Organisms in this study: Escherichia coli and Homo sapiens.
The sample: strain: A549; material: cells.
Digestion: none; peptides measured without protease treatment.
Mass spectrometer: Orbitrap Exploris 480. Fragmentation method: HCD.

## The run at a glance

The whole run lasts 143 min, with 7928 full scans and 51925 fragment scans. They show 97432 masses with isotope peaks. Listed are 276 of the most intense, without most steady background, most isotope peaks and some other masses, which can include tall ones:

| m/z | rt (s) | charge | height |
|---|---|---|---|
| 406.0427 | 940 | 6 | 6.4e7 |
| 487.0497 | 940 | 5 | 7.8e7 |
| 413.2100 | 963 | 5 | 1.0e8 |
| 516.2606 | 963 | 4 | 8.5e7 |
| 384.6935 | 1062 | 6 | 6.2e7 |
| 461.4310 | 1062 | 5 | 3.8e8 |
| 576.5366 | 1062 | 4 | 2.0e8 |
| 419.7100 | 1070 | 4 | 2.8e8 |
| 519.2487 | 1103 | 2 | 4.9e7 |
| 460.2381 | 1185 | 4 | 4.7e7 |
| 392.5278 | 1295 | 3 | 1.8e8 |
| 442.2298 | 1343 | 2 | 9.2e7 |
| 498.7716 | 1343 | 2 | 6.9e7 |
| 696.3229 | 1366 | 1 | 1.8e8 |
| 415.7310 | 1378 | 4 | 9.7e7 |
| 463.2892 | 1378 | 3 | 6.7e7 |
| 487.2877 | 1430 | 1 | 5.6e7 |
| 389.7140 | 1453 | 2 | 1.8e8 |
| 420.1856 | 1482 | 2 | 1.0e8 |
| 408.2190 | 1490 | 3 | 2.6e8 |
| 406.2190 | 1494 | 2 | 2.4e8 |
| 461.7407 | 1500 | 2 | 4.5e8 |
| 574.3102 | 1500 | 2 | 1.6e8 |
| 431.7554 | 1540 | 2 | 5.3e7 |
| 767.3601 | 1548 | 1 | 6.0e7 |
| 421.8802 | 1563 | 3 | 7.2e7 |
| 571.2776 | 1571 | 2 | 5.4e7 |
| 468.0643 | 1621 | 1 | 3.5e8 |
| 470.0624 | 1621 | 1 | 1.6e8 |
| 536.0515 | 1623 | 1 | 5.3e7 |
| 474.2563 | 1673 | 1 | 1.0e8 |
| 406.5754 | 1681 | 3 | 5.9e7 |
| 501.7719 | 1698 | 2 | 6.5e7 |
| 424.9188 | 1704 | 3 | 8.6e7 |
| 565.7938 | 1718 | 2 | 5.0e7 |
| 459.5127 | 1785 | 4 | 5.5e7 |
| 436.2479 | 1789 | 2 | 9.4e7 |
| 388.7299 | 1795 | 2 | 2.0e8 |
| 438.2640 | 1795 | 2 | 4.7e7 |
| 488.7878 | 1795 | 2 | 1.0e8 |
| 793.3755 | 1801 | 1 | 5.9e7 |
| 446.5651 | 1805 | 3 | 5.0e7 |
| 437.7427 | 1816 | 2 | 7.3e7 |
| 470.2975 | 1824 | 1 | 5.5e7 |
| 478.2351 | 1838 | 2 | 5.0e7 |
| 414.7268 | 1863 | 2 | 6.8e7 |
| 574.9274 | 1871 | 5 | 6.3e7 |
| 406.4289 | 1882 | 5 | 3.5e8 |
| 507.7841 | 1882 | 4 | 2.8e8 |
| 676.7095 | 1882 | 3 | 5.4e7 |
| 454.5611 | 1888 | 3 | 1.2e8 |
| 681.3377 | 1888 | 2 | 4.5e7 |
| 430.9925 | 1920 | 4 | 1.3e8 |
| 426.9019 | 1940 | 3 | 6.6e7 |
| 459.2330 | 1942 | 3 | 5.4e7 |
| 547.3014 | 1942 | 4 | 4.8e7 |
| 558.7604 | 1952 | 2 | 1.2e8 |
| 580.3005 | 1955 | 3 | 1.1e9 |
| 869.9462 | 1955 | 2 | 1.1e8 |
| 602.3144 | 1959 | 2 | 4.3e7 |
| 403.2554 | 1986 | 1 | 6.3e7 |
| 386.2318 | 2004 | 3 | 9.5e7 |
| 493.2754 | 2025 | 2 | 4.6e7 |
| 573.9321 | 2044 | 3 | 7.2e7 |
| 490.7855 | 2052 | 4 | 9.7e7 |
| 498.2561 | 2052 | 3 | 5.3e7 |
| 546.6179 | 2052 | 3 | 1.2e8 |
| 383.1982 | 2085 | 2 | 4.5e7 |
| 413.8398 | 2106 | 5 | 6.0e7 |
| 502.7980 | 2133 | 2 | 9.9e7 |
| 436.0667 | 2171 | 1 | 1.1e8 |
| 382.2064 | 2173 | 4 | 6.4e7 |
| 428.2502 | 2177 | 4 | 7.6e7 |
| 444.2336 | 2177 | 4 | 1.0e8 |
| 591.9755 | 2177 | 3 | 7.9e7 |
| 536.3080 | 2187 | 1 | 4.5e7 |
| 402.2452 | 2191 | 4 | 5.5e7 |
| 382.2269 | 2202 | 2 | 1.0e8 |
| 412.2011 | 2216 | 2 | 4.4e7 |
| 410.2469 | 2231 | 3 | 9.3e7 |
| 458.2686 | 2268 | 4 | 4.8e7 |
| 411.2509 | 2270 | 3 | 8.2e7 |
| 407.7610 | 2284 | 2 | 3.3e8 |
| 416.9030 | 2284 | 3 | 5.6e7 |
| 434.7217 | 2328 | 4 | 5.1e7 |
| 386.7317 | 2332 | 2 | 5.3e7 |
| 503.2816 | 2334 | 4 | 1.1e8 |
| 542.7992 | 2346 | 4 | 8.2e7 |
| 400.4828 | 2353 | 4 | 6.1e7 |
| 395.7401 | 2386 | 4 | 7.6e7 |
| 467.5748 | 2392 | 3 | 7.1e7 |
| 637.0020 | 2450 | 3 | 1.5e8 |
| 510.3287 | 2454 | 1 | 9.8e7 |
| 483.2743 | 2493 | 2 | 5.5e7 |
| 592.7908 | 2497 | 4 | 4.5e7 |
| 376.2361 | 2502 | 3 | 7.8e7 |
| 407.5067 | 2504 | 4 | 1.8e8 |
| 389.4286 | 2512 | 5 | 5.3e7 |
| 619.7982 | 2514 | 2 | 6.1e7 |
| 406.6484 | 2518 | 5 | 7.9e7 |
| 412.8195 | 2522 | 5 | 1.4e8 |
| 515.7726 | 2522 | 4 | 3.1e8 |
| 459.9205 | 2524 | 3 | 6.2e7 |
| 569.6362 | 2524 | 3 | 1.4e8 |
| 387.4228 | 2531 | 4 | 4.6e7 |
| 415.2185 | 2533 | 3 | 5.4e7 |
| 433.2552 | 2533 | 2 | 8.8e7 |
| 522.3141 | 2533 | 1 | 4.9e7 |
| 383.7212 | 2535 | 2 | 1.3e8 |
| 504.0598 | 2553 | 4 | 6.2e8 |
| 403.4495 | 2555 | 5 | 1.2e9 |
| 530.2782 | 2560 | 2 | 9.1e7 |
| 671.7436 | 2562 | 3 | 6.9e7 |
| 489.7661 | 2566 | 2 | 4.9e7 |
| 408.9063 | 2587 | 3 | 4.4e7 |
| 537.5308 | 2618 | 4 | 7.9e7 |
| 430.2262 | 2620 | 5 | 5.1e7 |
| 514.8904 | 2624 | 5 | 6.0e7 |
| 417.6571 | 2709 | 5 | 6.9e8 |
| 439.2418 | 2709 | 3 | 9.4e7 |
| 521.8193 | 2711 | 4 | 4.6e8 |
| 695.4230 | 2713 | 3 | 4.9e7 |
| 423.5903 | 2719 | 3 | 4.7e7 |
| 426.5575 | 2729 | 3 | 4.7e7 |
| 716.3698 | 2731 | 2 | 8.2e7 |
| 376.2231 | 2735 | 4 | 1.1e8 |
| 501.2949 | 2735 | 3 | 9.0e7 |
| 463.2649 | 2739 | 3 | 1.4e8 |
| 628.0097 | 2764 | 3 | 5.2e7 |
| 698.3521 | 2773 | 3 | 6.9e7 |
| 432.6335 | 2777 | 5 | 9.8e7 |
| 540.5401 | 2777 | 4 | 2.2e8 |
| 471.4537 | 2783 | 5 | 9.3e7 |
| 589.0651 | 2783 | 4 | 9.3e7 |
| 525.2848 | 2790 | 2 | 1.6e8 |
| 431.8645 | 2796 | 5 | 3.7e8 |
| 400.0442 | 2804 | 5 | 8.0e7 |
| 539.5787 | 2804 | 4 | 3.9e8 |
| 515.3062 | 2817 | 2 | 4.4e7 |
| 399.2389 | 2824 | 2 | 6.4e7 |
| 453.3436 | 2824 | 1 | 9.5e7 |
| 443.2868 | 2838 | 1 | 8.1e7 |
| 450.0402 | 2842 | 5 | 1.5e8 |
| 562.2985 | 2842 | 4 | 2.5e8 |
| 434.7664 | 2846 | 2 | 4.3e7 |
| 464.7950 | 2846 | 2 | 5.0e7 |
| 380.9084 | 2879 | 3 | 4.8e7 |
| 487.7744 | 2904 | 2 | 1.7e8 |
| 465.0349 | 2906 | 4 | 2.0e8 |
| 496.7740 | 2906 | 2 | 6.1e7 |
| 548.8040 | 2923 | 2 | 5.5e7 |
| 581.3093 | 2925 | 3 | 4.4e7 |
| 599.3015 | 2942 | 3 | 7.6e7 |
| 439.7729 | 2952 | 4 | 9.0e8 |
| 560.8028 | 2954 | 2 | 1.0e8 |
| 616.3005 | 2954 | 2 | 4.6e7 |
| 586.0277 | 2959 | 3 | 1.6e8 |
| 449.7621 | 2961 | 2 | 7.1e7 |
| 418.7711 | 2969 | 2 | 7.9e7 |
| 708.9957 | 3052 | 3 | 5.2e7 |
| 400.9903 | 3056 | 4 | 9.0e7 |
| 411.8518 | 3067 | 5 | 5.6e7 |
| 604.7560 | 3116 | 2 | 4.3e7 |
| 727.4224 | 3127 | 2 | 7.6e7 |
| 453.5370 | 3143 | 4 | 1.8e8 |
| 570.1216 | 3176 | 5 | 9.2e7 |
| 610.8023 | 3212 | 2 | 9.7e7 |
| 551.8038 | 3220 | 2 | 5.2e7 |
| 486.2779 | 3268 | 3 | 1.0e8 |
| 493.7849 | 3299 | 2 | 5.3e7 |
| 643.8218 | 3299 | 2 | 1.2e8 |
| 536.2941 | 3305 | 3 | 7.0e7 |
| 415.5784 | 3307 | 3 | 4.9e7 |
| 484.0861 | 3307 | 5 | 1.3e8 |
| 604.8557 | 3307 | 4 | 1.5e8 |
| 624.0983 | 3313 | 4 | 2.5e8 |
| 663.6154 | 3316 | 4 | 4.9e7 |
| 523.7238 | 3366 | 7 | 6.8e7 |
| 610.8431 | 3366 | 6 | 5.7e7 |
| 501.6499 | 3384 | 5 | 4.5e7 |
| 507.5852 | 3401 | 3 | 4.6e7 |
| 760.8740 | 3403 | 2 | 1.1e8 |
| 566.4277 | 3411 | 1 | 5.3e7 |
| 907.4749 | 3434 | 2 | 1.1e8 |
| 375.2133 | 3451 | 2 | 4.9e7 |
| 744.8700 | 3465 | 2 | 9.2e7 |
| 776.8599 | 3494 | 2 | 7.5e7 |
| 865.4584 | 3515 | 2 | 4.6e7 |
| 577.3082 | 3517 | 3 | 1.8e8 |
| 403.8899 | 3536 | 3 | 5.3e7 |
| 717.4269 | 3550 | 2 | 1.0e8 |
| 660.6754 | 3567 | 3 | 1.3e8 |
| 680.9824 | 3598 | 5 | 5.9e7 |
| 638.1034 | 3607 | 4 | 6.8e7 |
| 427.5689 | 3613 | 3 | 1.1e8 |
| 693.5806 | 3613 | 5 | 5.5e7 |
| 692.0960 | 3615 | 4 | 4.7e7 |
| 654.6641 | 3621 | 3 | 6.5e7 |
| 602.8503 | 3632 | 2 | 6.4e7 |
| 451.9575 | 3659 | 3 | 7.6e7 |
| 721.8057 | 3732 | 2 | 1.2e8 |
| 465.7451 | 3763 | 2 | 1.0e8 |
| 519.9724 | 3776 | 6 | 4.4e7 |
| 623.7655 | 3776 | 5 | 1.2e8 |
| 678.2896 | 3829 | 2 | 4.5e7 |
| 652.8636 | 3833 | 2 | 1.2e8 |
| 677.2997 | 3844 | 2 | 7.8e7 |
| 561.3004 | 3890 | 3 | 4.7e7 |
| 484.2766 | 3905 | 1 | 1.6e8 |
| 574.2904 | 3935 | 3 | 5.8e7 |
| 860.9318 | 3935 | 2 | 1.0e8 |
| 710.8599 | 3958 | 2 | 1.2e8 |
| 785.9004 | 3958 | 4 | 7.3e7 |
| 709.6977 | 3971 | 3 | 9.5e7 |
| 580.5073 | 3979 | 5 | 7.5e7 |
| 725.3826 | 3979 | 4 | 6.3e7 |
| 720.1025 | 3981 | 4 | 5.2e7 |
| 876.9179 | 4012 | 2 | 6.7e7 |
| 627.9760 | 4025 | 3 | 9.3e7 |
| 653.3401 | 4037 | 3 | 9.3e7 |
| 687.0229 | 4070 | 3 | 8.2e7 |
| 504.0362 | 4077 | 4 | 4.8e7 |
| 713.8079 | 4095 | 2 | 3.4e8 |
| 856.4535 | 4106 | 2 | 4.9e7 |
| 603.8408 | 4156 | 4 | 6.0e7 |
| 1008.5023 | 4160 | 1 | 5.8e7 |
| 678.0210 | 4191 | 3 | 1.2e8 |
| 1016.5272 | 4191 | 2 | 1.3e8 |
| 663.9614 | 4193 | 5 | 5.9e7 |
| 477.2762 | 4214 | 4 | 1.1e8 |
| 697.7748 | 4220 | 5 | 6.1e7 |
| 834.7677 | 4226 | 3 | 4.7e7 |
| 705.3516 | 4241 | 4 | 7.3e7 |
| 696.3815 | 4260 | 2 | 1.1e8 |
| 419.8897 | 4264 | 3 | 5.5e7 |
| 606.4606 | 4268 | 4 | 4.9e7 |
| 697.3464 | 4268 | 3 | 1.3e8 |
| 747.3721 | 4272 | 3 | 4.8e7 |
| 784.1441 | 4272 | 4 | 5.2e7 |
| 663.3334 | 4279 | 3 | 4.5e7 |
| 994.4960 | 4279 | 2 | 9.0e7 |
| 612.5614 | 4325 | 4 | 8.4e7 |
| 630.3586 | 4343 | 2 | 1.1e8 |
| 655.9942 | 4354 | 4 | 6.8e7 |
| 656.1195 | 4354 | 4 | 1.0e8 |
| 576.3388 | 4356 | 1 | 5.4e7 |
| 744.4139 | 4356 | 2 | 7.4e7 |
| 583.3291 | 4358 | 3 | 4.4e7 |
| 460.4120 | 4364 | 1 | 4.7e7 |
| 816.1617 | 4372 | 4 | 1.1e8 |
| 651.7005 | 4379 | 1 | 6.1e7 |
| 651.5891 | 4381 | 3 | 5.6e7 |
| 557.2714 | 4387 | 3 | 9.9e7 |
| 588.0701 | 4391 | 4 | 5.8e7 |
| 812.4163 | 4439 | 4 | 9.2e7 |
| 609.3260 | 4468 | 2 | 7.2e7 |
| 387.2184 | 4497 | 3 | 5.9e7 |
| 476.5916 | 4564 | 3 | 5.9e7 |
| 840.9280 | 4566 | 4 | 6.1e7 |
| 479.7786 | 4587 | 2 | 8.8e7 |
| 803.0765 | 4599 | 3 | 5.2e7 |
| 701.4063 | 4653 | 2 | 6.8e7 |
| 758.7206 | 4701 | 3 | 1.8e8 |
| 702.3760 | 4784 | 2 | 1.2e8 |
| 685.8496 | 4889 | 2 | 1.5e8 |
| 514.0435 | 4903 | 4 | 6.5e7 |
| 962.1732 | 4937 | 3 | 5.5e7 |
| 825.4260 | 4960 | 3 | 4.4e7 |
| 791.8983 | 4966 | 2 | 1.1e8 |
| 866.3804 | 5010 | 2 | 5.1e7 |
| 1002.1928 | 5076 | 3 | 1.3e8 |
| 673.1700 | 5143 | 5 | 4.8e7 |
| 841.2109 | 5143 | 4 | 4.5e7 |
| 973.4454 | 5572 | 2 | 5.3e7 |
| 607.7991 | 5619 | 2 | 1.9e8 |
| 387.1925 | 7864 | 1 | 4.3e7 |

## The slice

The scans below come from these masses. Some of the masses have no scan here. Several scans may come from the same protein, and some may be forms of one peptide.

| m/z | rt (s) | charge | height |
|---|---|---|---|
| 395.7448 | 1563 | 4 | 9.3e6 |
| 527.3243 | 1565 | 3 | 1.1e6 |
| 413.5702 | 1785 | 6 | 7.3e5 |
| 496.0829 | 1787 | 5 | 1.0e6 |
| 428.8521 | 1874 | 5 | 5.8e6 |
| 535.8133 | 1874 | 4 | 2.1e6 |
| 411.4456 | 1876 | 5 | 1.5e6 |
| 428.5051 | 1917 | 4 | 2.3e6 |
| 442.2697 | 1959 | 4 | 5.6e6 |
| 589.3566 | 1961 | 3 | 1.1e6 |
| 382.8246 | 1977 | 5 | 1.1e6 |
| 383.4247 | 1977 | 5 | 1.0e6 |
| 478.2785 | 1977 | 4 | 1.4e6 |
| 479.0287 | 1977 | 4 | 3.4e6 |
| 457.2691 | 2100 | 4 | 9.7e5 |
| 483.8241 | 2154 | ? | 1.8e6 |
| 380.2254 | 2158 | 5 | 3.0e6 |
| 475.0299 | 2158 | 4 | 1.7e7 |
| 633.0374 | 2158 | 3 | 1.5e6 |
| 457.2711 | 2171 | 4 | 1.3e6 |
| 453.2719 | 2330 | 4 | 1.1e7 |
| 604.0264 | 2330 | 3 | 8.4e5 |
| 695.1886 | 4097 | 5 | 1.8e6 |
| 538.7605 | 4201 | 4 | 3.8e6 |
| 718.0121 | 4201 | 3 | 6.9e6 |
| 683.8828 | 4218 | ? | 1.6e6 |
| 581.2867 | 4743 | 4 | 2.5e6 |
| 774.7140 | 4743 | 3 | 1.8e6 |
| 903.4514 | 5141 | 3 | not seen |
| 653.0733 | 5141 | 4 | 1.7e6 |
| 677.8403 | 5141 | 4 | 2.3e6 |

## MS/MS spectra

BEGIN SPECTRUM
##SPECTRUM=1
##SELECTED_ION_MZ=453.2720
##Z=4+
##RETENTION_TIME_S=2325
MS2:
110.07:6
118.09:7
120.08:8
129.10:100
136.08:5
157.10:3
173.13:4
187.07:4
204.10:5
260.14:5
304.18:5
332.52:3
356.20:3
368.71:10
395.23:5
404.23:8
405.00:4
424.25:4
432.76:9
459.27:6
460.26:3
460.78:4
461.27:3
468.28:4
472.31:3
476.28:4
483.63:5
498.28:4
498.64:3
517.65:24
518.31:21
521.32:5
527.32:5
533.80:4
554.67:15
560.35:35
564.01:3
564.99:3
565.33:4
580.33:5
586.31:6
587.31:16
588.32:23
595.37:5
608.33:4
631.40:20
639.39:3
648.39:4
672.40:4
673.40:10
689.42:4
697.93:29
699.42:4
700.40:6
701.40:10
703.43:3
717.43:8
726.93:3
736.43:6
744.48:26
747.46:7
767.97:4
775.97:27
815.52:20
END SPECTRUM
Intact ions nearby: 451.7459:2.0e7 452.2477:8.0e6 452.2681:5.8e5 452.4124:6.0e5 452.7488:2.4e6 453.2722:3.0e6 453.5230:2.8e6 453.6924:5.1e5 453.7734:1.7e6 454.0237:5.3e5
Identified fragments: 118.09: y1, 518.31: y4, 631.40: y5, 744.48: y6, 815.52: y7, 472.31: y8++, 697.93: y12++, 747.46: y13++, 498.64: y13+++, 775.97: y14++, 517.65: y14+++, 560.35: y15+++, 260.14: b2, 498.28: b9++, 332.52: b9+++, 533.80: b10++, 356.20: b10+++, 483.63: b13+++, 521.32: b14+++, 564.99: b15+++, 689.42: y12-NH3++, 129.10: int(GV-CO), 157.10: int(GV), 110.07: Imm-H
Leading candidate: MKGVGTRHKALIRIMV (prob. 99%)
Protein: Annexin A1 (ANXA1, P04083)

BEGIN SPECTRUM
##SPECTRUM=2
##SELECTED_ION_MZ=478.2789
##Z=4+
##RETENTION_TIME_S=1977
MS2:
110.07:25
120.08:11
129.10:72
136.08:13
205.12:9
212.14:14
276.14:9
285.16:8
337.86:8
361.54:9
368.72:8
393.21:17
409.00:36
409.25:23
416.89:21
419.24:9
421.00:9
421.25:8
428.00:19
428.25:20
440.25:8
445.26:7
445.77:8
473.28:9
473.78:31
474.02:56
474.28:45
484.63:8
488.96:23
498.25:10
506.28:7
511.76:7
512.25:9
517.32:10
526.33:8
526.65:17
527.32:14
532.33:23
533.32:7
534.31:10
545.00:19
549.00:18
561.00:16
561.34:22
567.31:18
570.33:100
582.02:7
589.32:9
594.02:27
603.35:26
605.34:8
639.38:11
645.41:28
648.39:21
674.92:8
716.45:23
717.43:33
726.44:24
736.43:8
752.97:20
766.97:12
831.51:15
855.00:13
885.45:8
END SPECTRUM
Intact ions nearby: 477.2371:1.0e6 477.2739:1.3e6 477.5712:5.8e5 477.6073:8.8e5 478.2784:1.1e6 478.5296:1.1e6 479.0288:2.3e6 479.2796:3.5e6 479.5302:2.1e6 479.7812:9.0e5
Identified fragments: 419.24: y3, 532.33: y4, 645.41: y5, 716.45: y6, 648.39: y11++, 726.44: y13++, 484.63: y13+++, 527.32: y14+++, 639.38: y11-H2O++, 717.43: y13-H2O++, 498.25: b5-H2O, 589.32: b11-NH3++, 473.78: p-H2O++++, 474.02: p-NH3++++, 110.07: Imm-H, 474.28: p-NH3++++ iso1
Leading candidate: QAMKGVGTRHKALIRIM (prob. 90%)
Protein: Annexin A1 (ANXA1, P04083)

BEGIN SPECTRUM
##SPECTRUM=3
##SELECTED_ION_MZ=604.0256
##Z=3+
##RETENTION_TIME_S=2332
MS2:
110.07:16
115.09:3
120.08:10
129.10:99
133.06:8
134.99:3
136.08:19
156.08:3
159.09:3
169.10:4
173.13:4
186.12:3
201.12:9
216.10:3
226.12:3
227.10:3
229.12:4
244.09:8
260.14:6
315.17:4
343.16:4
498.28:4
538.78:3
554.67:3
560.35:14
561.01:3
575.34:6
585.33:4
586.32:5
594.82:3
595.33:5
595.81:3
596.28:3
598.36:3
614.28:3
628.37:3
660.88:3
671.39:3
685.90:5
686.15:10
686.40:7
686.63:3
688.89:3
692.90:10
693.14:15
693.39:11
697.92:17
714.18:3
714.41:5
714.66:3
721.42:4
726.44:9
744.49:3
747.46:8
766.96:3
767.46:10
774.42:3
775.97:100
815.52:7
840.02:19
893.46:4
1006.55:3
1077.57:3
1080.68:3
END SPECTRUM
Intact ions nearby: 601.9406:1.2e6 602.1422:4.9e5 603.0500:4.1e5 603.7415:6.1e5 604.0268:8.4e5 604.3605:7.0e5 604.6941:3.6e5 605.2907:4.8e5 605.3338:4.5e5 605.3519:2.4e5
The same neutral mass as scan 1, at another charge and at about the same time. The peaks in common include that scan's b2, b9++, y6, y7, y12++, y13++, y14++ and y15+++.
Identified fragments: 744.49: y6, 815.52: y7, 1080.68: y9, 697.92: y12++, 747.46: y13++, 775.97: y14++, 840.02: y15++, 560.35: y15+++, 260.14: b2, 498.28: b9++, 766.96: y14-H2O++, 767.46: y14-NH3++, 598.36: p-NH3+++, 110.07: Imm-H
Leading candidate: MKGVGTRHKALIRIMV (prob. 90%)
Protein: Annexin A1 (ANXA1, P04083)

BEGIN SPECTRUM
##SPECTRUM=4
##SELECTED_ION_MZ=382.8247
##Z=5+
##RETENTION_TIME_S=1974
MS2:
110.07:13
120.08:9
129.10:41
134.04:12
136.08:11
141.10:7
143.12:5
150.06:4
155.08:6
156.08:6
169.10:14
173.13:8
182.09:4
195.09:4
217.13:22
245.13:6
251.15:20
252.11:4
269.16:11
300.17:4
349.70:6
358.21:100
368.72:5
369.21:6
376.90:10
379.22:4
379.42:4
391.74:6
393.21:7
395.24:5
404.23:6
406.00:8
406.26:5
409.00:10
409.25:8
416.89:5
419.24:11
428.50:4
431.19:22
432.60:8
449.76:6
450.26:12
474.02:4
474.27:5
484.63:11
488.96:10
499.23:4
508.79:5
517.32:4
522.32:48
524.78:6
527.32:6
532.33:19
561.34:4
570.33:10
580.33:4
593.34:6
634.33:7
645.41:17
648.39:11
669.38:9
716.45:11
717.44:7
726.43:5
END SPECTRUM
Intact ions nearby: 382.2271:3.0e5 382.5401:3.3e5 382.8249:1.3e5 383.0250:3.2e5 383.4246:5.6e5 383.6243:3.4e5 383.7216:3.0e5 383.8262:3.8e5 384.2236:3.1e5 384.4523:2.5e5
Same neutral mass as scan 2, in a different charge state and at about the same time. The peaks in common include that scan's y3, y4, y5, y6, y11++, y13++, y13+++ and y14+++.
Identified fragments: 150.06: y1, 419.24: y3, 532.33: y4, 645.41: y5, 716.45: y6, 648.39: y11++, 432.60: y11+++, 726.43: y13++, 484.63: y13+++, 527.32: y14+++, 717.44: y13-H2O++, 182.09: b2-H2O, 499.23: b5-NH3, 524.78: b10-H2O++, 379.22: p-H2O^5, 379.42: p-NH3^5, 110.07: Imm-H
Leading candidate: QAMKGVGTRHKALIRIM (prob. 99%)
Protein: Annexin A1 (ANXA1, P04083)

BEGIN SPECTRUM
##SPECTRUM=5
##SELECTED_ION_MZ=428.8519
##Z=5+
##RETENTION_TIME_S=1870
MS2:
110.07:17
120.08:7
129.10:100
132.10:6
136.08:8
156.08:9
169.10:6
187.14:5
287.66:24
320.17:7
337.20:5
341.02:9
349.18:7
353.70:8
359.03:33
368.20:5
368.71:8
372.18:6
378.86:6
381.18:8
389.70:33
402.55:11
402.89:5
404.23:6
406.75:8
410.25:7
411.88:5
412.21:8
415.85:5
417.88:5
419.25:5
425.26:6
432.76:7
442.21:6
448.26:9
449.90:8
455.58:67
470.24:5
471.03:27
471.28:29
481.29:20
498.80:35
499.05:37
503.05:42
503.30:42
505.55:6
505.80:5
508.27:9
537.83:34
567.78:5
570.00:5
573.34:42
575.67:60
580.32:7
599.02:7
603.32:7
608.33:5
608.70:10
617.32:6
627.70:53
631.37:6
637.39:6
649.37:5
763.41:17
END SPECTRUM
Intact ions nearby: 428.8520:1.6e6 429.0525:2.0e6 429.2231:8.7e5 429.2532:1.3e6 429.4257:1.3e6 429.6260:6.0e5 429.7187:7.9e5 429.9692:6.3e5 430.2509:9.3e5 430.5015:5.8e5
Relative to scan 1, this peptide measures about 330.16 Da heavier. Shifted by that mass, divided by the ion's charge: scan 1's y1 to 448.26 (y4 here), y8++ to 637.39 (y11++ here), y13+++ to 608.70 (y16+++ here), y14+++ to 627.70 (y17+++ here).
Identified fragments: 349.18: y3, 448.26: y4, 481.29: y8++, 537.83: y9++, 573.34: y10++, 637.39: y11++, 575.67: y15+++, 608.70: y16+++, 627.70: y17+++, 337.20: int(HKA), 110.07: Imm-H
Leading candidate: MKGVGTRHKALIRIMVSRS (prob. 99%)
Protein: Annexin A1 (ANXA1, P04083)

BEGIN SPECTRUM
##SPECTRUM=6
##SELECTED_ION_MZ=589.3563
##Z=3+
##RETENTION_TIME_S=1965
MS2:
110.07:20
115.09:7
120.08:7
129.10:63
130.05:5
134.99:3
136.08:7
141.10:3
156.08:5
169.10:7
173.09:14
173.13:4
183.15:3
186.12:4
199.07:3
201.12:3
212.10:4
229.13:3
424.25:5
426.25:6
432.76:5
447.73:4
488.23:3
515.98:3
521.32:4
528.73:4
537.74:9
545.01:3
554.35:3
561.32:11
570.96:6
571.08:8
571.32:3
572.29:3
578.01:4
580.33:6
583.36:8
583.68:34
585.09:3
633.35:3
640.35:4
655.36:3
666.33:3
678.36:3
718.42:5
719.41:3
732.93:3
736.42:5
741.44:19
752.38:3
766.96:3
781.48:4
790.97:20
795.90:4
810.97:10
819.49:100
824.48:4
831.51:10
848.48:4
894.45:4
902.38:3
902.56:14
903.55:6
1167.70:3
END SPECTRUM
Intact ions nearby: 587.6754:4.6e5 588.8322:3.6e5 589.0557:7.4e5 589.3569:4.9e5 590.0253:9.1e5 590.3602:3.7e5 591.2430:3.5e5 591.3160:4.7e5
Identified fragments: 718.42: y6, 831.51: y7, 902.56: y8, 1167.70: y10, 741.44: y13++, 790.97: y14++, 819.49: y15++, 186.12: b2, 736.42: b7, 432.76: b8++, 781.48: b14++, 732.93: y13-NH3++, 810.97: y15-NH3++, 169.10: b2-NH3, 424.25: b8-NH3++, 583.36: p-H2O+++, 583.68: p-NH3+++, 110.07: Imm-H
Leading candidate: KGVGTRHKALIRIMVS (prob. 99%)
Protein: Annexin A1 (ANXA1, P04083)

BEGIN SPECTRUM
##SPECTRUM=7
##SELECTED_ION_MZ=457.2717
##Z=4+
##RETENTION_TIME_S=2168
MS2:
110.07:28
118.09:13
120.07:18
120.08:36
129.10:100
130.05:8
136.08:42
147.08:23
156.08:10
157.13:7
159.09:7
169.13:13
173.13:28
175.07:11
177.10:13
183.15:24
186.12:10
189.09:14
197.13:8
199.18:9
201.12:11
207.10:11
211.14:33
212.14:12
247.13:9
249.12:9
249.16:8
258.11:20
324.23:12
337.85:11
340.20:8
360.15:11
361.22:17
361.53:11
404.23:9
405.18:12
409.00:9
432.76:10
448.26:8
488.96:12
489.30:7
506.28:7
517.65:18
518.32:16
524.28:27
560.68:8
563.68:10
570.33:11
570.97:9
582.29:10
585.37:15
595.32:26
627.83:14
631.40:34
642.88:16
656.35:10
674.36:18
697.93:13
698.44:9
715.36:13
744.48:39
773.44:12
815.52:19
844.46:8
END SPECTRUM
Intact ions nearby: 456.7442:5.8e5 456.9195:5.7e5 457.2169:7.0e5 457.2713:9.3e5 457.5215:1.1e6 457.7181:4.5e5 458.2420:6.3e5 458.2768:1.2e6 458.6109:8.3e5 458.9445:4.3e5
Compared with scan 1, the neutral mass is about 16.00 Da heavier. Recurring here: that scan's y1, y5, y6, y7, y12++ and y14+++. Shifted by that mass, divided by the ion's charge: that scan's b9++ to 506.28, b9+++ to 337.85, b10+++ to 361.53, b13+++ to 488.96, b15+++ to 570.33.
Identified fragments: 118.09: y1, 249.12: y2, 631.40: y5, 744.48: y6, 815.52: y7, 697.93: y12++, 517.65: y14+++, 506.28: b9++, 337.85: b9+++, 361.53: b10+++, 488.96: b13+++, 570.33: b15+++, 212.14: b2-CH4SO, 110.07: Imm-H
Leading candidate: M[+15.9949]KGVGTRHKALIRIMV (prob. 99%)
Protein: Annexin A1 (ANXA1, P04083)

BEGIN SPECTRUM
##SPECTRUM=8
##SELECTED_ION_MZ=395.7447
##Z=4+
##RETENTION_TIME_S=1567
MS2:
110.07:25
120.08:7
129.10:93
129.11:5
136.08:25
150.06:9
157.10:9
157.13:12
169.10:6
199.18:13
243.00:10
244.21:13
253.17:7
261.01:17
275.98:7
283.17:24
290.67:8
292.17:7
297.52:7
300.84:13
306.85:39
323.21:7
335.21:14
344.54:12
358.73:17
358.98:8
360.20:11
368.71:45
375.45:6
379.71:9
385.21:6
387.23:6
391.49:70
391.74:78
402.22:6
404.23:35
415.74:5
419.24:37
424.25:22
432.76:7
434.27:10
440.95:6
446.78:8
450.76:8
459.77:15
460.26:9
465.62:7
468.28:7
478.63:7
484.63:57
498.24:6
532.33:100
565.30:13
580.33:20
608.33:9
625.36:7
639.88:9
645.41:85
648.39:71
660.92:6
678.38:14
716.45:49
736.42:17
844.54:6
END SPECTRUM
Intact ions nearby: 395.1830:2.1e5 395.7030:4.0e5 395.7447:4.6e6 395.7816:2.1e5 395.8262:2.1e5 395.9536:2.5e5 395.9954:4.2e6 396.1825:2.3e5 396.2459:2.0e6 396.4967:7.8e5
Compared with scan 6, the neutral mass is about 186.10 Da lighter. Shared peaks include that scan's b7 and b8++. Moved by the same mass, divided by the ion's charge: that scan's y6 to 532.33 (y4 here), y7 to 645.41 (y5 here), y8 to 716.45 (y6 here), y13++ to 648.39 (y11++ here).
Identified fragments: 150.06: y1, 419.24: y3, 532.33: y4, 645.41: y5, 323.21: y5++, 716.45: y6, 358.73: y6++, 844.54: y7, 648.39: y11++, 465.62: y12+++, 484.63: y13+++, 736.42: b7, 368.71: b7++, 432.76: b8++, 468.28: b9++, 402.22: y3-NH3, 639.88: y11-NH3++, 169.10: b2-NH3, 360.20: b7-NH3++, 424.25: b8-NH3++, 459.77: b9-NH3++, 391.49: p-NH3++++, 129.10: int(GV-CO), 157.10: int(GV), 110.07: Imm-H, 129.11: Imm-R, 391.74: p-NH3++++ iso1
Leading candidate: KGVGTRHKALIRIM (prob. 99%)
Protein: Annexin A1 (ANXA1, P04083)

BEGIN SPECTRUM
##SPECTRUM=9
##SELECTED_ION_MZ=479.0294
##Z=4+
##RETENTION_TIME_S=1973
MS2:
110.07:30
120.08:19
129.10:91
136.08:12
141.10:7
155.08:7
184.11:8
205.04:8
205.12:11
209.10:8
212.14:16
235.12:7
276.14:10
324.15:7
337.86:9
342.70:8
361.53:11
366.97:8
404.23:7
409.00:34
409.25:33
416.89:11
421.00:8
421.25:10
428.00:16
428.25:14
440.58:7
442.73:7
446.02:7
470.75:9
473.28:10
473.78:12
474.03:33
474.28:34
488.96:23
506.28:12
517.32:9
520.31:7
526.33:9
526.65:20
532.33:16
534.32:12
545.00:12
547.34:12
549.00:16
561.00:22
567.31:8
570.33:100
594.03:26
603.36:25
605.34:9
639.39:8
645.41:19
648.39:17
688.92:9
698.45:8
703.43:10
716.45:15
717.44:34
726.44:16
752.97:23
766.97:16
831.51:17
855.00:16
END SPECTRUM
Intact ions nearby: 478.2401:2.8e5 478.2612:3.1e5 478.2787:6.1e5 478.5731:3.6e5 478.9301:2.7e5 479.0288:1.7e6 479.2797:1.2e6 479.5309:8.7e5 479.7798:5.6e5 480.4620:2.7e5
Against scan 7, this peptide measures about 87.03 Da heavier. The peaks in common include that scan's b9++, b9+++, b10+++, b13+++ and b15+++. Moved by the same mass: scan 7's y1 to 205.12 (y2 here), y6 to 831.51 (y7 here).
Identified fragments: 205.12: y2, 605.34: y5, 831.51: y7, 276.14: b2, 506.28: b9++, 337.86: b9+++, 361.53: b10+++, 488.96: b13+++, 526.65: b14+++, 855.00: b15++, 570.33: b15+++, 603.36: b16+++, 212.14: b2-CH4SO, 110.07: Imm-H
Leading candidate: M[+15.9949]KGVGTRHKALIRIMVS (prob. 98%)
Protein: Annexin A1 (ANXA1, P04083)

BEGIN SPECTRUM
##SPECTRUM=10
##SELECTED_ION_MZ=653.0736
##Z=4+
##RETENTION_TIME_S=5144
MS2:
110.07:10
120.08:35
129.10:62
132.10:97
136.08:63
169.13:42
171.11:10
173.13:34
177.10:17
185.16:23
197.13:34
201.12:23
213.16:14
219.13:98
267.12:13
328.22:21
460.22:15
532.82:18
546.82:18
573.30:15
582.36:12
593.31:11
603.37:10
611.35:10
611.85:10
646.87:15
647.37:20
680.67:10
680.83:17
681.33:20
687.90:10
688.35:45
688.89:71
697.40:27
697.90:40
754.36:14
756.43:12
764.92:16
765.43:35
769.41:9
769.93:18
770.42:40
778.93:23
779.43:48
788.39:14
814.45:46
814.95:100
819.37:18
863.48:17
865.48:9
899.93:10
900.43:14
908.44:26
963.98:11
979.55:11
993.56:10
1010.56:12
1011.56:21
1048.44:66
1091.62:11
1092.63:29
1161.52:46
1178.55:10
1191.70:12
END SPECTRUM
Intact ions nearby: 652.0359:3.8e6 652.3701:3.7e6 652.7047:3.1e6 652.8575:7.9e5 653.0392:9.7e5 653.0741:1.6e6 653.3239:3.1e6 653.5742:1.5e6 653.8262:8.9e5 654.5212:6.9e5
Identified fragments: 132.10: y1, 219.13: y2, 460.22: b4, 573.30: b5, 819.37: b7, 1048.44: b9, 1161.52: b10, 680.83: b12++, 754.36: b13++, 899.93: b15++, 963.98: b16++, 201.12: y2-H2O, 120.08: Imm-F, 136.08: Imm-Y, 681.33: b12++ iso1, 900.43: b15++ iso1
Leading candidate: SRSEIDMNDIKAFYQKMYGISL (prob. 99%)
Protein: Annexin A1 (ANXA1, P04083)

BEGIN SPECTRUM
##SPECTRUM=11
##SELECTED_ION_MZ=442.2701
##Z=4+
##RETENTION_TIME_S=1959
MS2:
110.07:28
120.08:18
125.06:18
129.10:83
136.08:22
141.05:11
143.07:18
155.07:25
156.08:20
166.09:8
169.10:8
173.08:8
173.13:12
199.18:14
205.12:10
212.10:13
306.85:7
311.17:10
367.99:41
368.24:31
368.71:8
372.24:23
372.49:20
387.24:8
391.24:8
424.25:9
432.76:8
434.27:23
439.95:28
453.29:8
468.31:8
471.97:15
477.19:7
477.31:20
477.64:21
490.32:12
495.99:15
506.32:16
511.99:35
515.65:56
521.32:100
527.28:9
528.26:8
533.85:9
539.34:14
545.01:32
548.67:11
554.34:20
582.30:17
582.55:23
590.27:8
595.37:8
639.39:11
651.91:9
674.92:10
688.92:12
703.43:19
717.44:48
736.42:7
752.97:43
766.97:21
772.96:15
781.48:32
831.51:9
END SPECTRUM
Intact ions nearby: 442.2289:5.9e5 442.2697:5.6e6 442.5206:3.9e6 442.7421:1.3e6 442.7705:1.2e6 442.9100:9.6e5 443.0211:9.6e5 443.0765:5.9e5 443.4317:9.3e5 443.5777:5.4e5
The same neutral mass as scan 6, at another charge and at about the same time. Recurring here: scan 6's b7, b8++, b14++ and y7.
Identified fragments: 205.12: y2, 831.51: y7, 736.42: b7, 368.71: b7++, 432.76: b8++, 439.95: b12+++, 477.64: b13+++, 781.48: b14++, 521.32: b14+++, 554.34: b15+++, 169.10: b2-NH3, 424.25: b8-NH3++, 772.96: b14-NH3++, 110.07: Imm-H
Leading candidate: KGVGTRHKALIRIMVS (prob. 90%)
Protein: Annexin A1 (ANXA1, P04083)

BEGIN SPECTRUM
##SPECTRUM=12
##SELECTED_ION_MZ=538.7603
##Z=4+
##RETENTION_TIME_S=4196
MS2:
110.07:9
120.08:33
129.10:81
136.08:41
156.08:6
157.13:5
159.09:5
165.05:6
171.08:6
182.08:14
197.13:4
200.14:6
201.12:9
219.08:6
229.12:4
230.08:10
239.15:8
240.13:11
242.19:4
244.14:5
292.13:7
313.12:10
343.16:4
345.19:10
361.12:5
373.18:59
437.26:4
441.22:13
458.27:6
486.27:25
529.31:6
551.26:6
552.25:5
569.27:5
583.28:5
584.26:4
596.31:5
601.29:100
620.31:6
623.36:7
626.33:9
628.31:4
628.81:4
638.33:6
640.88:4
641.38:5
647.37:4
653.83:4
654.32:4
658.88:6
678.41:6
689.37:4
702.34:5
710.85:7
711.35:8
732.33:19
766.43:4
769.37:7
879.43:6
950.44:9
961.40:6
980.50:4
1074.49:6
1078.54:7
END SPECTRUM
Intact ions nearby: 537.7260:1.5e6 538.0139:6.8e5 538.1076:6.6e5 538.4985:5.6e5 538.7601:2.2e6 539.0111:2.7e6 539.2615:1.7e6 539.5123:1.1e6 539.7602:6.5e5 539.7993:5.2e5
Identified fragments: 182.08: y1, 313.12: y2, 441.22: y3, 569.27: y4, 950.44: y7, 1078.54: y8, 596.31: y9++, 653.83: y10++, 244.14: b2, 373.18: b3, 486.27: b4, 601.29: b5, 732.33: b6, 961.40: b8, 1074.49: b9, 710.85: b12++, 552.25: y4-NH3, 583.28: b5-H2O, 628.31: b11-H2O++, 628.81: b11-NH3++, 702.34: b12-NH3++, 345.19: a3, 458.27: a4, 200.14: int(KA), 201.12: int(ID-CO), 229.12: int(ID), 230.08: int(ND), 242.19: int(IK), 292.13: int(YQ), 343.16: int(NDI), 361.12: int(DMN), 120.08: Imm-F, 136.08: Imm-Y, 711.35: b12++ iso1
Leading candidate: RSEIDMNDIKAFYQKMY (prob. 99%)
Protein: Annexin A1 (ANXA1, P04083)

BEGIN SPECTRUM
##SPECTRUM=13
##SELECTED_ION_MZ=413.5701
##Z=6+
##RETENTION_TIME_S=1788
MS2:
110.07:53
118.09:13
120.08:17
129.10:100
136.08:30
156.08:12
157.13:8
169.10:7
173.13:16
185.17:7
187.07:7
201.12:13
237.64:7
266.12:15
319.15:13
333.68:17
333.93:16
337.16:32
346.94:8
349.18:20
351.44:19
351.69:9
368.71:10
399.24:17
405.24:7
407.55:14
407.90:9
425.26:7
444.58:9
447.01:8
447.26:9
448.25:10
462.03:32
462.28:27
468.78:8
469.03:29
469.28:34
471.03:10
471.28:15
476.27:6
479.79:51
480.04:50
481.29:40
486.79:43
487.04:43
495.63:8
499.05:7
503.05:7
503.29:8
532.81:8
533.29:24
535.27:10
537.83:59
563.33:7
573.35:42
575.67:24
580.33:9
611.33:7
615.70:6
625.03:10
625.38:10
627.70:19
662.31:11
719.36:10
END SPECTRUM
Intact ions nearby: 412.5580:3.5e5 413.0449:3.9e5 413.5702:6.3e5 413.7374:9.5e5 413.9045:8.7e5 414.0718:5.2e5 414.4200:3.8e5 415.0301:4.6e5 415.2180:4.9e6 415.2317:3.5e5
Compared with scan 5, the neutral mass is about 336.15 Da heavier. Recurring here: that scan's y3, y4, y8++, y9++, y10++, y15+++ and y17+++.
Identified fragments: 349.18: y3, 448.25: y4, 481.29: y8++, 537.83: y9++, 573.35: y10++, 425.26: y11+++, 575.67: y15+++, 627.70: y17+++, 266.12: b2, 337.16: b3, 444.58: b12+++, 319.15: b3-H2O, 110.07: Imm-H
Leading candidate: HQAMKGVGTRHKALIRIMVSRS (prob. 90%)
Protein: Annexin A1 (ANXA1, P04083)

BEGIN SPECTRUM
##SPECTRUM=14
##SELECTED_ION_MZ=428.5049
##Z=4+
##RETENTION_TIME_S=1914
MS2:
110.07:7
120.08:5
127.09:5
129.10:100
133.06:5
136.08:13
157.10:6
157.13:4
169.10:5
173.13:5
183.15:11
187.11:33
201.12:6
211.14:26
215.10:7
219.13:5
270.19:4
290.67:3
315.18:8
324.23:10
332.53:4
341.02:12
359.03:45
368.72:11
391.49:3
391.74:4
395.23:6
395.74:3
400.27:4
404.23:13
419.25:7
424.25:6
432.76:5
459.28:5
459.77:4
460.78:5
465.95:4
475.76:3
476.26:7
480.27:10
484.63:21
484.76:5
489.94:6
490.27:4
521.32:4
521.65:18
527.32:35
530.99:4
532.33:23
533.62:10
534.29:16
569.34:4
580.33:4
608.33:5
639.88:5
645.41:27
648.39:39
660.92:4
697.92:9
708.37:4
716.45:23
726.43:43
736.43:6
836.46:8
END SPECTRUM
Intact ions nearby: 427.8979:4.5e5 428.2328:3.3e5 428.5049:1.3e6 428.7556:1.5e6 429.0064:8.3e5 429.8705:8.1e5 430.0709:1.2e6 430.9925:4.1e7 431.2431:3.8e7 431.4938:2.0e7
Relative to scan 3, the neutral mass is about 99.06 Da lighter. Shifted by that mass, divided by the ion's charge: that scan's y7 to 716.45 (y6 here), y12++ to 648.39 (y11++ here), y13++ to 697.92 (y12++ here), y14++ to 726.43 (y13++ here), y15+++ to 527.32 (y14+++ here).
Identified fragments: 419.25: y3, 532.33: y4, 645.41: y5, 716.45: y6, 648.39: y11++, 697.92: y12++, 726.43: y13++, 484.63: y13+++, 527.32: y14+++, 332.53: b9+++, 521.32: b14+++, 639.88: y11-NH3++, 424.25: p-NH3++++, 315.18: int(GTR), 110.07: Imm-H
Leading candidate: MKGVGTRHKALIRIM (prob. 99%)
Protein: Annexin A1 (ANXA1, P04083)

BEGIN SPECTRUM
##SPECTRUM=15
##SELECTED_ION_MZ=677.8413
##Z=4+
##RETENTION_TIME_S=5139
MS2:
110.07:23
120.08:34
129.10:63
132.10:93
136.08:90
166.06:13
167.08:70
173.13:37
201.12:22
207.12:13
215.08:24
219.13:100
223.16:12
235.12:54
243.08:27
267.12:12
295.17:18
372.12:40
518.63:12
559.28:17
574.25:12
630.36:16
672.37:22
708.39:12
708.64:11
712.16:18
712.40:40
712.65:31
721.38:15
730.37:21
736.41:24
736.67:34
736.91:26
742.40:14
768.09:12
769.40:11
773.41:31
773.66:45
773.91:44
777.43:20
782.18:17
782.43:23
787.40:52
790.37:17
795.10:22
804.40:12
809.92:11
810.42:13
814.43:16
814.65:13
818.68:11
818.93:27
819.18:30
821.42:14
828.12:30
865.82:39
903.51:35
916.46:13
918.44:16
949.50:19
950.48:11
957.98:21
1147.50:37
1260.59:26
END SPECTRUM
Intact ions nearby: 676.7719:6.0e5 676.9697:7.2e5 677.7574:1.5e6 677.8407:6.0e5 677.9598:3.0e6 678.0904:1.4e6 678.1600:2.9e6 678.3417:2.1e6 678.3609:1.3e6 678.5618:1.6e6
Relative to scan 10, this peptide measures about 99.07 Da heavier. The peaks in common include that scan's y1 and y2. Moved by the same mass: that scan's b4 to 559.28 (b5 here), b5 to 672.37 (b6 here), b7 to 918.44 (b8 here), b9 to 1147.50 (b10 here), b10 to 1260.59 (b11 here).
Identified fragments: 132.10: y1, 219.13: y2, 559.28: b5, 672.37: b6, 787.40: b7, 918.44: b8, 1147.50: b10, 574.25: b10++, 1260.59: b11, 730.37: b13++, 201.12: y2-H2O, 120.08: Imm-F, 136.08: Imm-Y
Leading candidate: VSRSEIDMNDIKAFYQKMYGISL (prob. 90%)
Protein: Annexin A1 (ANXA1, P04083)

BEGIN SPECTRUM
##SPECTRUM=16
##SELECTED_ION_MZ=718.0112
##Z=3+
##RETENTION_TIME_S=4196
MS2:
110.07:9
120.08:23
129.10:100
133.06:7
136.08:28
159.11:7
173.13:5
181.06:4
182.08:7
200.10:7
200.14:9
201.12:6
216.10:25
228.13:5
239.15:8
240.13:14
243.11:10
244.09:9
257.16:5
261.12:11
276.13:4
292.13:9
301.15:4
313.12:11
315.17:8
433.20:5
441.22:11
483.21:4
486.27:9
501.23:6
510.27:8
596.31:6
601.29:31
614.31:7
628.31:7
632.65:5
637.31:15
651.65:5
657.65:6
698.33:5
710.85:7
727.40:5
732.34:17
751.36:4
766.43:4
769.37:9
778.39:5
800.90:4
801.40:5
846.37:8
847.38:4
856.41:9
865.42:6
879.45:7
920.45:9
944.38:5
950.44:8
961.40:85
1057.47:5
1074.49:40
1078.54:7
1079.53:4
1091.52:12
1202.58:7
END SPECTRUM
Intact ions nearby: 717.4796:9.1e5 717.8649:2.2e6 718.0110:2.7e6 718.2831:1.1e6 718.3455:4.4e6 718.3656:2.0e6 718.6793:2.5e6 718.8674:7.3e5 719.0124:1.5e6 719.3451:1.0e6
Same neutral mass as scan 12, in a different charge state and at about the same time. Recurring here: scan 12's b9, b12++, y1, y2, y3, y7, y8 and y9++.
Identified fragments: 182.08: y1, 313.12: y2, 441.22: y3, 950.44: y7, 1078.54: y8, 596.31: y9++, 486.27: b4, 601.29: b5, 301.15: b5++, 732.34: b6, 961.40: b8, 1074.49: b9, 1202.58: b10, 637.31: b11++, 710.85: b12++, 856.41: b14++, 920.45: b15++, 944.38: b8-NH3, 1057.47: b9-NH3, 628.31: b11-H2O++, 200.14: int(KA), 257.16: int(QK), 292.13: int(YQ), 510.27: int(KAFY), 120.08: Imm-F, 136.08: Imm-Y
Leading candidate: RSEIDMNDIKAFYQKMY (prob. 99%)
Protein: Annexin A1 (ANXA1, P04083)

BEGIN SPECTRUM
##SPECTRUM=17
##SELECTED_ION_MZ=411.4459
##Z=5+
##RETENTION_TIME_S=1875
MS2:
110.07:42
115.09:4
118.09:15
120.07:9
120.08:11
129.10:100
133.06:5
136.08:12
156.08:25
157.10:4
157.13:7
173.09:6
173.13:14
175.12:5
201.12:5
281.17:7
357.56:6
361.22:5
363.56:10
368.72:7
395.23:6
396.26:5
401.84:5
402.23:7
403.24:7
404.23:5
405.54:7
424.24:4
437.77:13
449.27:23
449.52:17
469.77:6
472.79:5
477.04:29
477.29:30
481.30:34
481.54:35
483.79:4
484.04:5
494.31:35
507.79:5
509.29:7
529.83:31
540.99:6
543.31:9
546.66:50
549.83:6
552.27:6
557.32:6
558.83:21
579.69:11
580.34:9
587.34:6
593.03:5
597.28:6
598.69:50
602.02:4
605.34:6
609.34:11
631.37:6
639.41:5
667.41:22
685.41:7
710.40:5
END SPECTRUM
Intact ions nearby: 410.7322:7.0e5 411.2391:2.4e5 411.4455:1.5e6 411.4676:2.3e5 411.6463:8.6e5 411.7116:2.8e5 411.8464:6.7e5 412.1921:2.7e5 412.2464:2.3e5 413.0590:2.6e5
Compared with scan 5, this peptide measures about 87.03 Da lighter. Shifted by that mass, divided by the ion's charge: that scan's y4 to 361.22 (y3 here), y8++ to 437.77 (y7++ here), y9++ to 494.31 (y8++ here), y10++ to 529.83 (y9++ here), y15+++ to 546.66 (y14+++ here).
Identified fragments: 175.12: y1, 361.22: y3, 605.34: y5, 437.77: y7++, 494.31: y8++, 529.83: y9++, 546.66: y14+++, 579.69: y15+++, 598.69: y16+++, 587.34: y5-H2O, 110.07: Imm-H
Leading candidate: MKGVGTRHKALIRIMVSR (prob. 99%)
Protein: Annexin A1 (ANXA1, P04083)

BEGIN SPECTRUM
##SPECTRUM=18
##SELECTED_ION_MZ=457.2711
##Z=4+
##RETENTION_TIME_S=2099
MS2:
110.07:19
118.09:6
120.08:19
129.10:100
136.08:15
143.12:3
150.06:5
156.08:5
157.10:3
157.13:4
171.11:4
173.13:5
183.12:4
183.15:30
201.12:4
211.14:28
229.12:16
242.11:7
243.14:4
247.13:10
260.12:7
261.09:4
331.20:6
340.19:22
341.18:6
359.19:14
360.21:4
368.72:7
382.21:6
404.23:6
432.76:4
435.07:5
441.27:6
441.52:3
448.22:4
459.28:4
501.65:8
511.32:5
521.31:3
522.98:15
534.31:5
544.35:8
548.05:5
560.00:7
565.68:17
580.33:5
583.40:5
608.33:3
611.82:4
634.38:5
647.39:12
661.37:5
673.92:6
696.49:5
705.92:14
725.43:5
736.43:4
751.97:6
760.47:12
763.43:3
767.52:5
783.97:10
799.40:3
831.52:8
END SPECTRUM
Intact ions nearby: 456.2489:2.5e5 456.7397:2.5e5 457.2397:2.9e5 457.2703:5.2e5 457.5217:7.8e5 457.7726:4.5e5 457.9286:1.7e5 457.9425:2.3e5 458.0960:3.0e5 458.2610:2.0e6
Relative to scan 1, the neutral mass is about 16.00 Da heavier. Recurring here: that scan's y1. Moved by the same mass, divided by the ion's charge: that scan's y4 to 534.31, y5 to 647.39, y6 to 760.47, y7 to 831.52, y12++ to 705.92.
Identified fragments: 118.09: y1, 534.31: y4, 647.39: y5, 760.47: y6, 831.52: y7, 705.92: y12++, 783.97: y14++, 522.98: y14+++, 565.68: y15+++, 201.12: y2-CH4SO, 767.52: y7-CH4SO, 673.92: y12-CH4SO++, 751.97: y14-CH4SO++, 441.27: p-CH4SO++++, 110.07: Imm-H, 441.52: p-CH4SO++++ iso1
Leading candidate: MKGVGTRHKALIRIM[+15.9949]V (prob. 99%)
Protein: Annexin A1 (ANXA1, P04083)

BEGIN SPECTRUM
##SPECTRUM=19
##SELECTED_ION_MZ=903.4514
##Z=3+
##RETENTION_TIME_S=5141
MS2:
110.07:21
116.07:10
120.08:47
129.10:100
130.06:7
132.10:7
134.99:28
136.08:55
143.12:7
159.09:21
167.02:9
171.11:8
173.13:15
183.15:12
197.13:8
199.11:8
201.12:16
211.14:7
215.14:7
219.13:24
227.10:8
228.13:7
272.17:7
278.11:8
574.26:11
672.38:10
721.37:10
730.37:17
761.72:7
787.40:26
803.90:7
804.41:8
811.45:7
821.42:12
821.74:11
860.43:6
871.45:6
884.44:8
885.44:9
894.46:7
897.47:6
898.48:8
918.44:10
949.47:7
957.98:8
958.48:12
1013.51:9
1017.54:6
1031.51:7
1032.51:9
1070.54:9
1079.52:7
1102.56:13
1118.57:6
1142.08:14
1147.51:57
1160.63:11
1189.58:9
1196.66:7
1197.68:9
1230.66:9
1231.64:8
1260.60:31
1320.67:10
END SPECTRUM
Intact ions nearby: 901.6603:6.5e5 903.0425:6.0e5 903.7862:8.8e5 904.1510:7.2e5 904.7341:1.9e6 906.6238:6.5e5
Same neutral mass as scan 15, at another charge and at about the same time. Shared peaks include scan 15's b7, b8, b10, b10++, b11, b13++, y1 and y2.
Identified fragments: 132.10: y1, 219.13: y2, 811.45: y7, 1102.56: y9, 1320.67: y11, 672.38: b6, 787.40: b7, 918.44: b8, 1147.51: b10, 574.26: b10++, 1260.60: b11, 730.37: b13++, 803.90: b14++, 885.44: b15++, 949.47: b16++, 1013.51: b17++, 201.12: y2-H2O, 1231.64: y10-H2O, 721.37: b13-H2O++, 143.12: int(GI-CO), 171.11: int(GI), 120.08: Imm-F, 136.08: Imm-Y, 804.41: b14++ iso1
Leading candidate: VSRSEIDMNDIKAFYQKMYGISL (prob. 99%)
Protein: Annexin A1 (ANXA1, P04083)

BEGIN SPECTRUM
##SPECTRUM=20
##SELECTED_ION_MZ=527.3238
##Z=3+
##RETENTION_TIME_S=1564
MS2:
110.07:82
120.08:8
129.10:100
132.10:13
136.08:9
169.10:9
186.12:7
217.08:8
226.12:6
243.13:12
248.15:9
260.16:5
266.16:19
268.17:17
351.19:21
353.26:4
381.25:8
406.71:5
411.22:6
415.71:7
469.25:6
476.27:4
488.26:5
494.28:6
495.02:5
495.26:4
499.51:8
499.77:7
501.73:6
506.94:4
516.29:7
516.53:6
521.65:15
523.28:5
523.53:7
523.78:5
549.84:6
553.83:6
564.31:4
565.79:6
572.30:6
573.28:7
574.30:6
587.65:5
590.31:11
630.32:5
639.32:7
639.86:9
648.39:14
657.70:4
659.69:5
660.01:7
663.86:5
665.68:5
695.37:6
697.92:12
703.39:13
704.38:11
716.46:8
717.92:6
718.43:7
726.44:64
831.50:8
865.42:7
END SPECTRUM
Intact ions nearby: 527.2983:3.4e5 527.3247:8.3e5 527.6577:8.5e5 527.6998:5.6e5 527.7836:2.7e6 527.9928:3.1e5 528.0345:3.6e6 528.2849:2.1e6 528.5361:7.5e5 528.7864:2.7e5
Against scan 14, the neutral mass is about 131.04 Da lighter. Recurring here: scan 14's y6, y11++, y12++ and y13++.
Identified fragments: 716.46: y6, 648.39: y11++, 697.92: y12++, 726.44: y13++, 186.12: b2, 717.92: y13-NH3++, 169.10: b2-NH3, 268.17: b3-NH3, 521.65: p-NH3+++, 110.07: Imm-H, 718.43: y13-NH3++ iso1
Leading candidate: KGVGTRHKALIRIM (prob. 90%)
Protein: Annexin A1 (ANXA1, P04083)

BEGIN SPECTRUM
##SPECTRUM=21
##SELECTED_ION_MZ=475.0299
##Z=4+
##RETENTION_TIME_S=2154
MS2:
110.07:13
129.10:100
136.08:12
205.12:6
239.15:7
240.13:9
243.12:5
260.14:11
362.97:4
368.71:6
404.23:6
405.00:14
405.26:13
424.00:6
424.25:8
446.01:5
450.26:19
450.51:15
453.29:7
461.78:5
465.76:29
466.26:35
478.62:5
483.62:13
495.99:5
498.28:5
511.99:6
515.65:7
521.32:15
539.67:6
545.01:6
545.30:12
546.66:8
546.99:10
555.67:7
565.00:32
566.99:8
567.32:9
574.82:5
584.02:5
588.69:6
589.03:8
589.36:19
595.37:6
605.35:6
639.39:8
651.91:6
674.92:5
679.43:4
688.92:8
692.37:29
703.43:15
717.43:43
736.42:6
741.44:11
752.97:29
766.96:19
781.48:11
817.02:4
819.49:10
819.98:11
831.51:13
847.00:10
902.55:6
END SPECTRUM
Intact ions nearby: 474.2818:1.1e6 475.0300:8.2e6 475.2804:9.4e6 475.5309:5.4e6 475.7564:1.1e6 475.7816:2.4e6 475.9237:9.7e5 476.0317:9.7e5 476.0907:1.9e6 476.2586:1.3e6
Relative to scan 9, this peptide measures about 16.00 Da lighter. The peaks in common include that scan's y2, y5 and y7. Shifted by that mass, divided by the ion's charge: scan 9's b2 to 260.14, b9++ to 498.28, b13+++ to 483.62, b14+++ to 521.32, b15++ to 847.00.
Identified fragments: 205.12: y2, 605.35: y5, 831.51: y7, 902.55: y8, 741.44: y13++, 819.49: y15++, 546.66: y15+++, 589.36: y16+++, 260.14: b2, 498.28: b9++, 483.62: b13+++, 781.48: b14++, 521.32: b14+++, 847.00: b15++, 565.00: b15+++, 243.12: b2-NH3, 110.07: Imm-H, 546.99: y15+++ iso1
Leading candidate: MKGVGTRHKALIRIMVS (prob. 99%)
Protein: Annexin A1 (ANXA1, P04083)

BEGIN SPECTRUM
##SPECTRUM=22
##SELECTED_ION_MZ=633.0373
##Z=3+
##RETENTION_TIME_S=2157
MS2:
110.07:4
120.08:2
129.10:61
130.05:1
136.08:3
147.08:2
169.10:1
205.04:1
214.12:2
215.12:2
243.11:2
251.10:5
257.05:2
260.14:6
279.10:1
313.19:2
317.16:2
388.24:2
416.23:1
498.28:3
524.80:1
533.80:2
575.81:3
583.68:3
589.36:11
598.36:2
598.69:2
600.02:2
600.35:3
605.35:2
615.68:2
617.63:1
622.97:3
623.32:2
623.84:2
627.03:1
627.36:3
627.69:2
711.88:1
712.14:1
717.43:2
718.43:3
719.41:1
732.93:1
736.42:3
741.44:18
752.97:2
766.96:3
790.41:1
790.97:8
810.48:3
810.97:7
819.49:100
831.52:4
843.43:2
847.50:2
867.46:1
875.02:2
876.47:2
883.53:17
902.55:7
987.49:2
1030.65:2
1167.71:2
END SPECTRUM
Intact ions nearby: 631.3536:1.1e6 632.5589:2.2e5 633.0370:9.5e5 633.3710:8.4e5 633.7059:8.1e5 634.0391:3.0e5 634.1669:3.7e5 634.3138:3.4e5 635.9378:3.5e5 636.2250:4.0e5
Same neutral mass as scan 21, in a different charge state and at about the same time. The peaks in common include that scan's b2, b9++, y5, y7, y8, y13++, y15++ and y16+++.
Identified fragments: 605.35: y5, 718.43: y6, 831.52: y7, 902.55: y8, 1030.65: y9, 1167.71: y10, 741.44: y13++, 790.97: y14++, 819.49: y15++, 883.53: y16++, 589.36: y16+++, 260.14: b2, 317.16: b3, 416.23: b4, 867.46: b8, 498.28: b9++, 533.80: b10++, 732.93: y13-NH3++, 810.48: y15-H2O++, 810.97: y15-NH3++, 875.02: y16-NH3++, 243.11: b2-NH3, 524.80: b10-H2O++, 388.24: a4, 627.36: p-NH3+++, 214.12: int(GVG), 110.07: Imm-H
Leading candidate: MKGVGTRHKALIRIMVS (prob. 99%)
Protein: Annexin A1 (ANXA1, P04083)

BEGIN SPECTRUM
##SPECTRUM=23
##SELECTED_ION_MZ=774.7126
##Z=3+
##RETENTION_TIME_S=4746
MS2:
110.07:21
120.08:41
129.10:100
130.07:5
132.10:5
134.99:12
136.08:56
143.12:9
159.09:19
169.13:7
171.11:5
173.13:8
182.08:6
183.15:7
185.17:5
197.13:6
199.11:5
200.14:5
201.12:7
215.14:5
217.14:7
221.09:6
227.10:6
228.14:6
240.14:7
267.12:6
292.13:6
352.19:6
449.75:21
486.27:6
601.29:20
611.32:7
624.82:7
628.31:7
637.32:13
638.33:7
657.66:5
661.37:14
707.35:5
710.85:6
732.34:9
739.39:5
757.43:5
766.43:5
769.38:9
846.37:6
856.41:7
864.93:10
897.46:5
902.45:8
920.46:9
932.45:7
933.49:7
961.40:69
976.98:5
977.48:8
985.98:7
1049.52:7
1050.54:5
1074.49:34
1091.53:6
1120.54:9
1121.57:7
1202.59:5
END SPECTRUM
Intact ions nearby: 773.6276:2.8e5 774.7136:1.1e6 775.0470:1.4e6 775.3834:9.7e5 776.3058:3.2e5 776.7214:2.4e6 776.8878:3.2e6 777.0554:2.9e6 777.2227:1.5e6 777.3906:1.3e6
Compared with scan 12, this peptide measures about 170.10 Da heavier. Shared peaks include that scan's b4, b5, b6, b8, b9 and b12++. Shifted by that mass: scan 12's y1 to 352.19 (y3 here), y3 to 611.32 (y5 here), y4 to 739.39 (y6 here), y7 to 1120.54 (y9 here).
Identified fragments: 132.10: y1, 352.19: y3, 611.32: y5, 739.39: y6, 902.45: y7, 1049.52: y8, 1120.54: y9, 624.82: y10++, 486.27: b4, 601.29: b5, 732.34: b6, 846.37: b7, 961.40: b8, 1074.49: b9, 1202.59: b10, 637.32: b11++, 710.85: b12++, 856.41: b14++, 920.46: b15++, 985.98: b16++, 171.11: y2-H2O, 628.31: b11-H2O++, 976.98: b16-H2O++, 977.48: b16-NH3++, 200.14: int(KA), 221.09: int(YG), 292.13: int(YQ), 120.08: Imm-F, 136.08: Imm-Y
Leading candidate: RSEIDMNDIKAFYQKMYGI (prob. 99%)
Protein: Annexin A1 (ANXA1, P04083)

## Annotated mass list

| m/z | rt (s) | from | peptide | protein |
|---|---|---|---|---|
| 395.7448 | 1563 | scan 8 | KGVGTRHKALIRIM | ANXA1 |
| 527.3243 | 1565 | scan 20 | KGVGTRHKALIRIM | ANXA1 |
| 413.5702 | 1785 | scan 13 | HQAMKGVGTRHKALIRIMVSRS | ANXA1 |
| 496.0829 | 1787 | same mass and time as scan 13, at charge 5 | HQAMKGVGTRHKALIRIMVSRS | ANXA1 |
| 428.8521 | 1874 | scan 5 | MKGVGTRHKALIRIMVSRS | ANXA1 |
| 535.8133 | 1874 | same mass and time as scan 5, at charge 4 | MKGVGTRHKALIRIMVSRS | ANXA1 |
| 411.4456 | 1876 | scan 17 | MKGVGTRHKALIRIMVSR | ANXA1 |
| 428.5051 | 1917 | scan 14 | MKGVGTRHKALIRIM | ANXA1 |
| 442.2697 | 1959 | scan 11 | KGVGTRHKALIRIMVS | ANXA1 |
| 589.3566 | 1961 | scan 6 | KGVGTRHKALIRIMVS | ANXA1 |
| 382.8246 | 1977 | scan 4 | QAMKGVGTRHKALIRIM | ANXA1 |
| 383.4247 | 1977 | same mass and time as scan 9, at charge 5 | M[+15.9949]KGVGTRHKALIRIMVS | ANXA1 |
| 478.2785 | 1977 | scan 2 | QAMKGVGTRHKALIRIM | ANXA1 |
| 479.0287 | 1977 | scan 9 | M[+15.9949]KGVGTRHKALIRIMVS | ANXA1 |
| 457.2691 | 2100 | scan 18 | MKGVGTRHKALIRIM[+15.9949]V | ANXA1 |
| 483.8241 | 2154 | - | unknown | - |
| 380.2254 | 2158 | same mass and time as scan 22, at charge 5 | MKGVGTRHKALIRIMVS | ANXA1 |
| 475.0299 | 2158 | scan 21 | MKGVGTRHKALIRIMVS | ANXA1 |
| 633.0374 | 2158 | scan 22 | MKGVGTRHKALIRIMVS | ANXA1 |
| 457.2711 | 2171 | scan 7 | M[+15.9949]KGVGTRHKALIRIMV | ANXA1 |
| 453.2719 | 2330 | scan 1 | MKGVGTRHKALIRIMV | ANXA1 |
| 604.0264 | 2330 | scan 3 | MKGVGTRHKALIRIMV | ANXA1 |
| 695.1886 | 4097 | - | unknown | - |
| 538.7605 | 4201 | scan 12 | RSEIDMNDIKAFYQKMY | ANXA1 |
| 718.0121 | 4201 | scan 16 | RSEIDMNDIKAFYQKMY | ANXA1 |
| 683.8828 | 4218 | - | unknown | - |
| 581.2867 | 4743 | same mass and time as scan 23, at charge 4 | RSEIDMNDIKAFYQKMYGI | ANXA1 |
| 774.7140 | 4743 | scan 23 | RSEIDMNDIKAFYQKMYGI | ANXA1 |
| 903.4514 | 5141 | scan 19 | VSRSEIDMNDIKAFYQKMYGISL | ANXA1 |
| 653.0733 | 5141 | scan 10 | SRSEIDMNDIKAFYQKMYGISL | ANXA1 |
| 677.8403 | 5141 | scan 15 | VSRSEIDMNDIKAFYQKMYGISL | ANXA1 |

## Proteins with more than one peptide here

- Scans 1, 2, 3, 4, 5, 6, 7, 8, 9, 10, 11, 12, 13, 14, 15, 16, 17, 18, 19, 20, 21, 22 and 23: 13 peptides of Annexin A1 (ANXA1, P04083). These scans cover residues 283-323 of its 346 residues.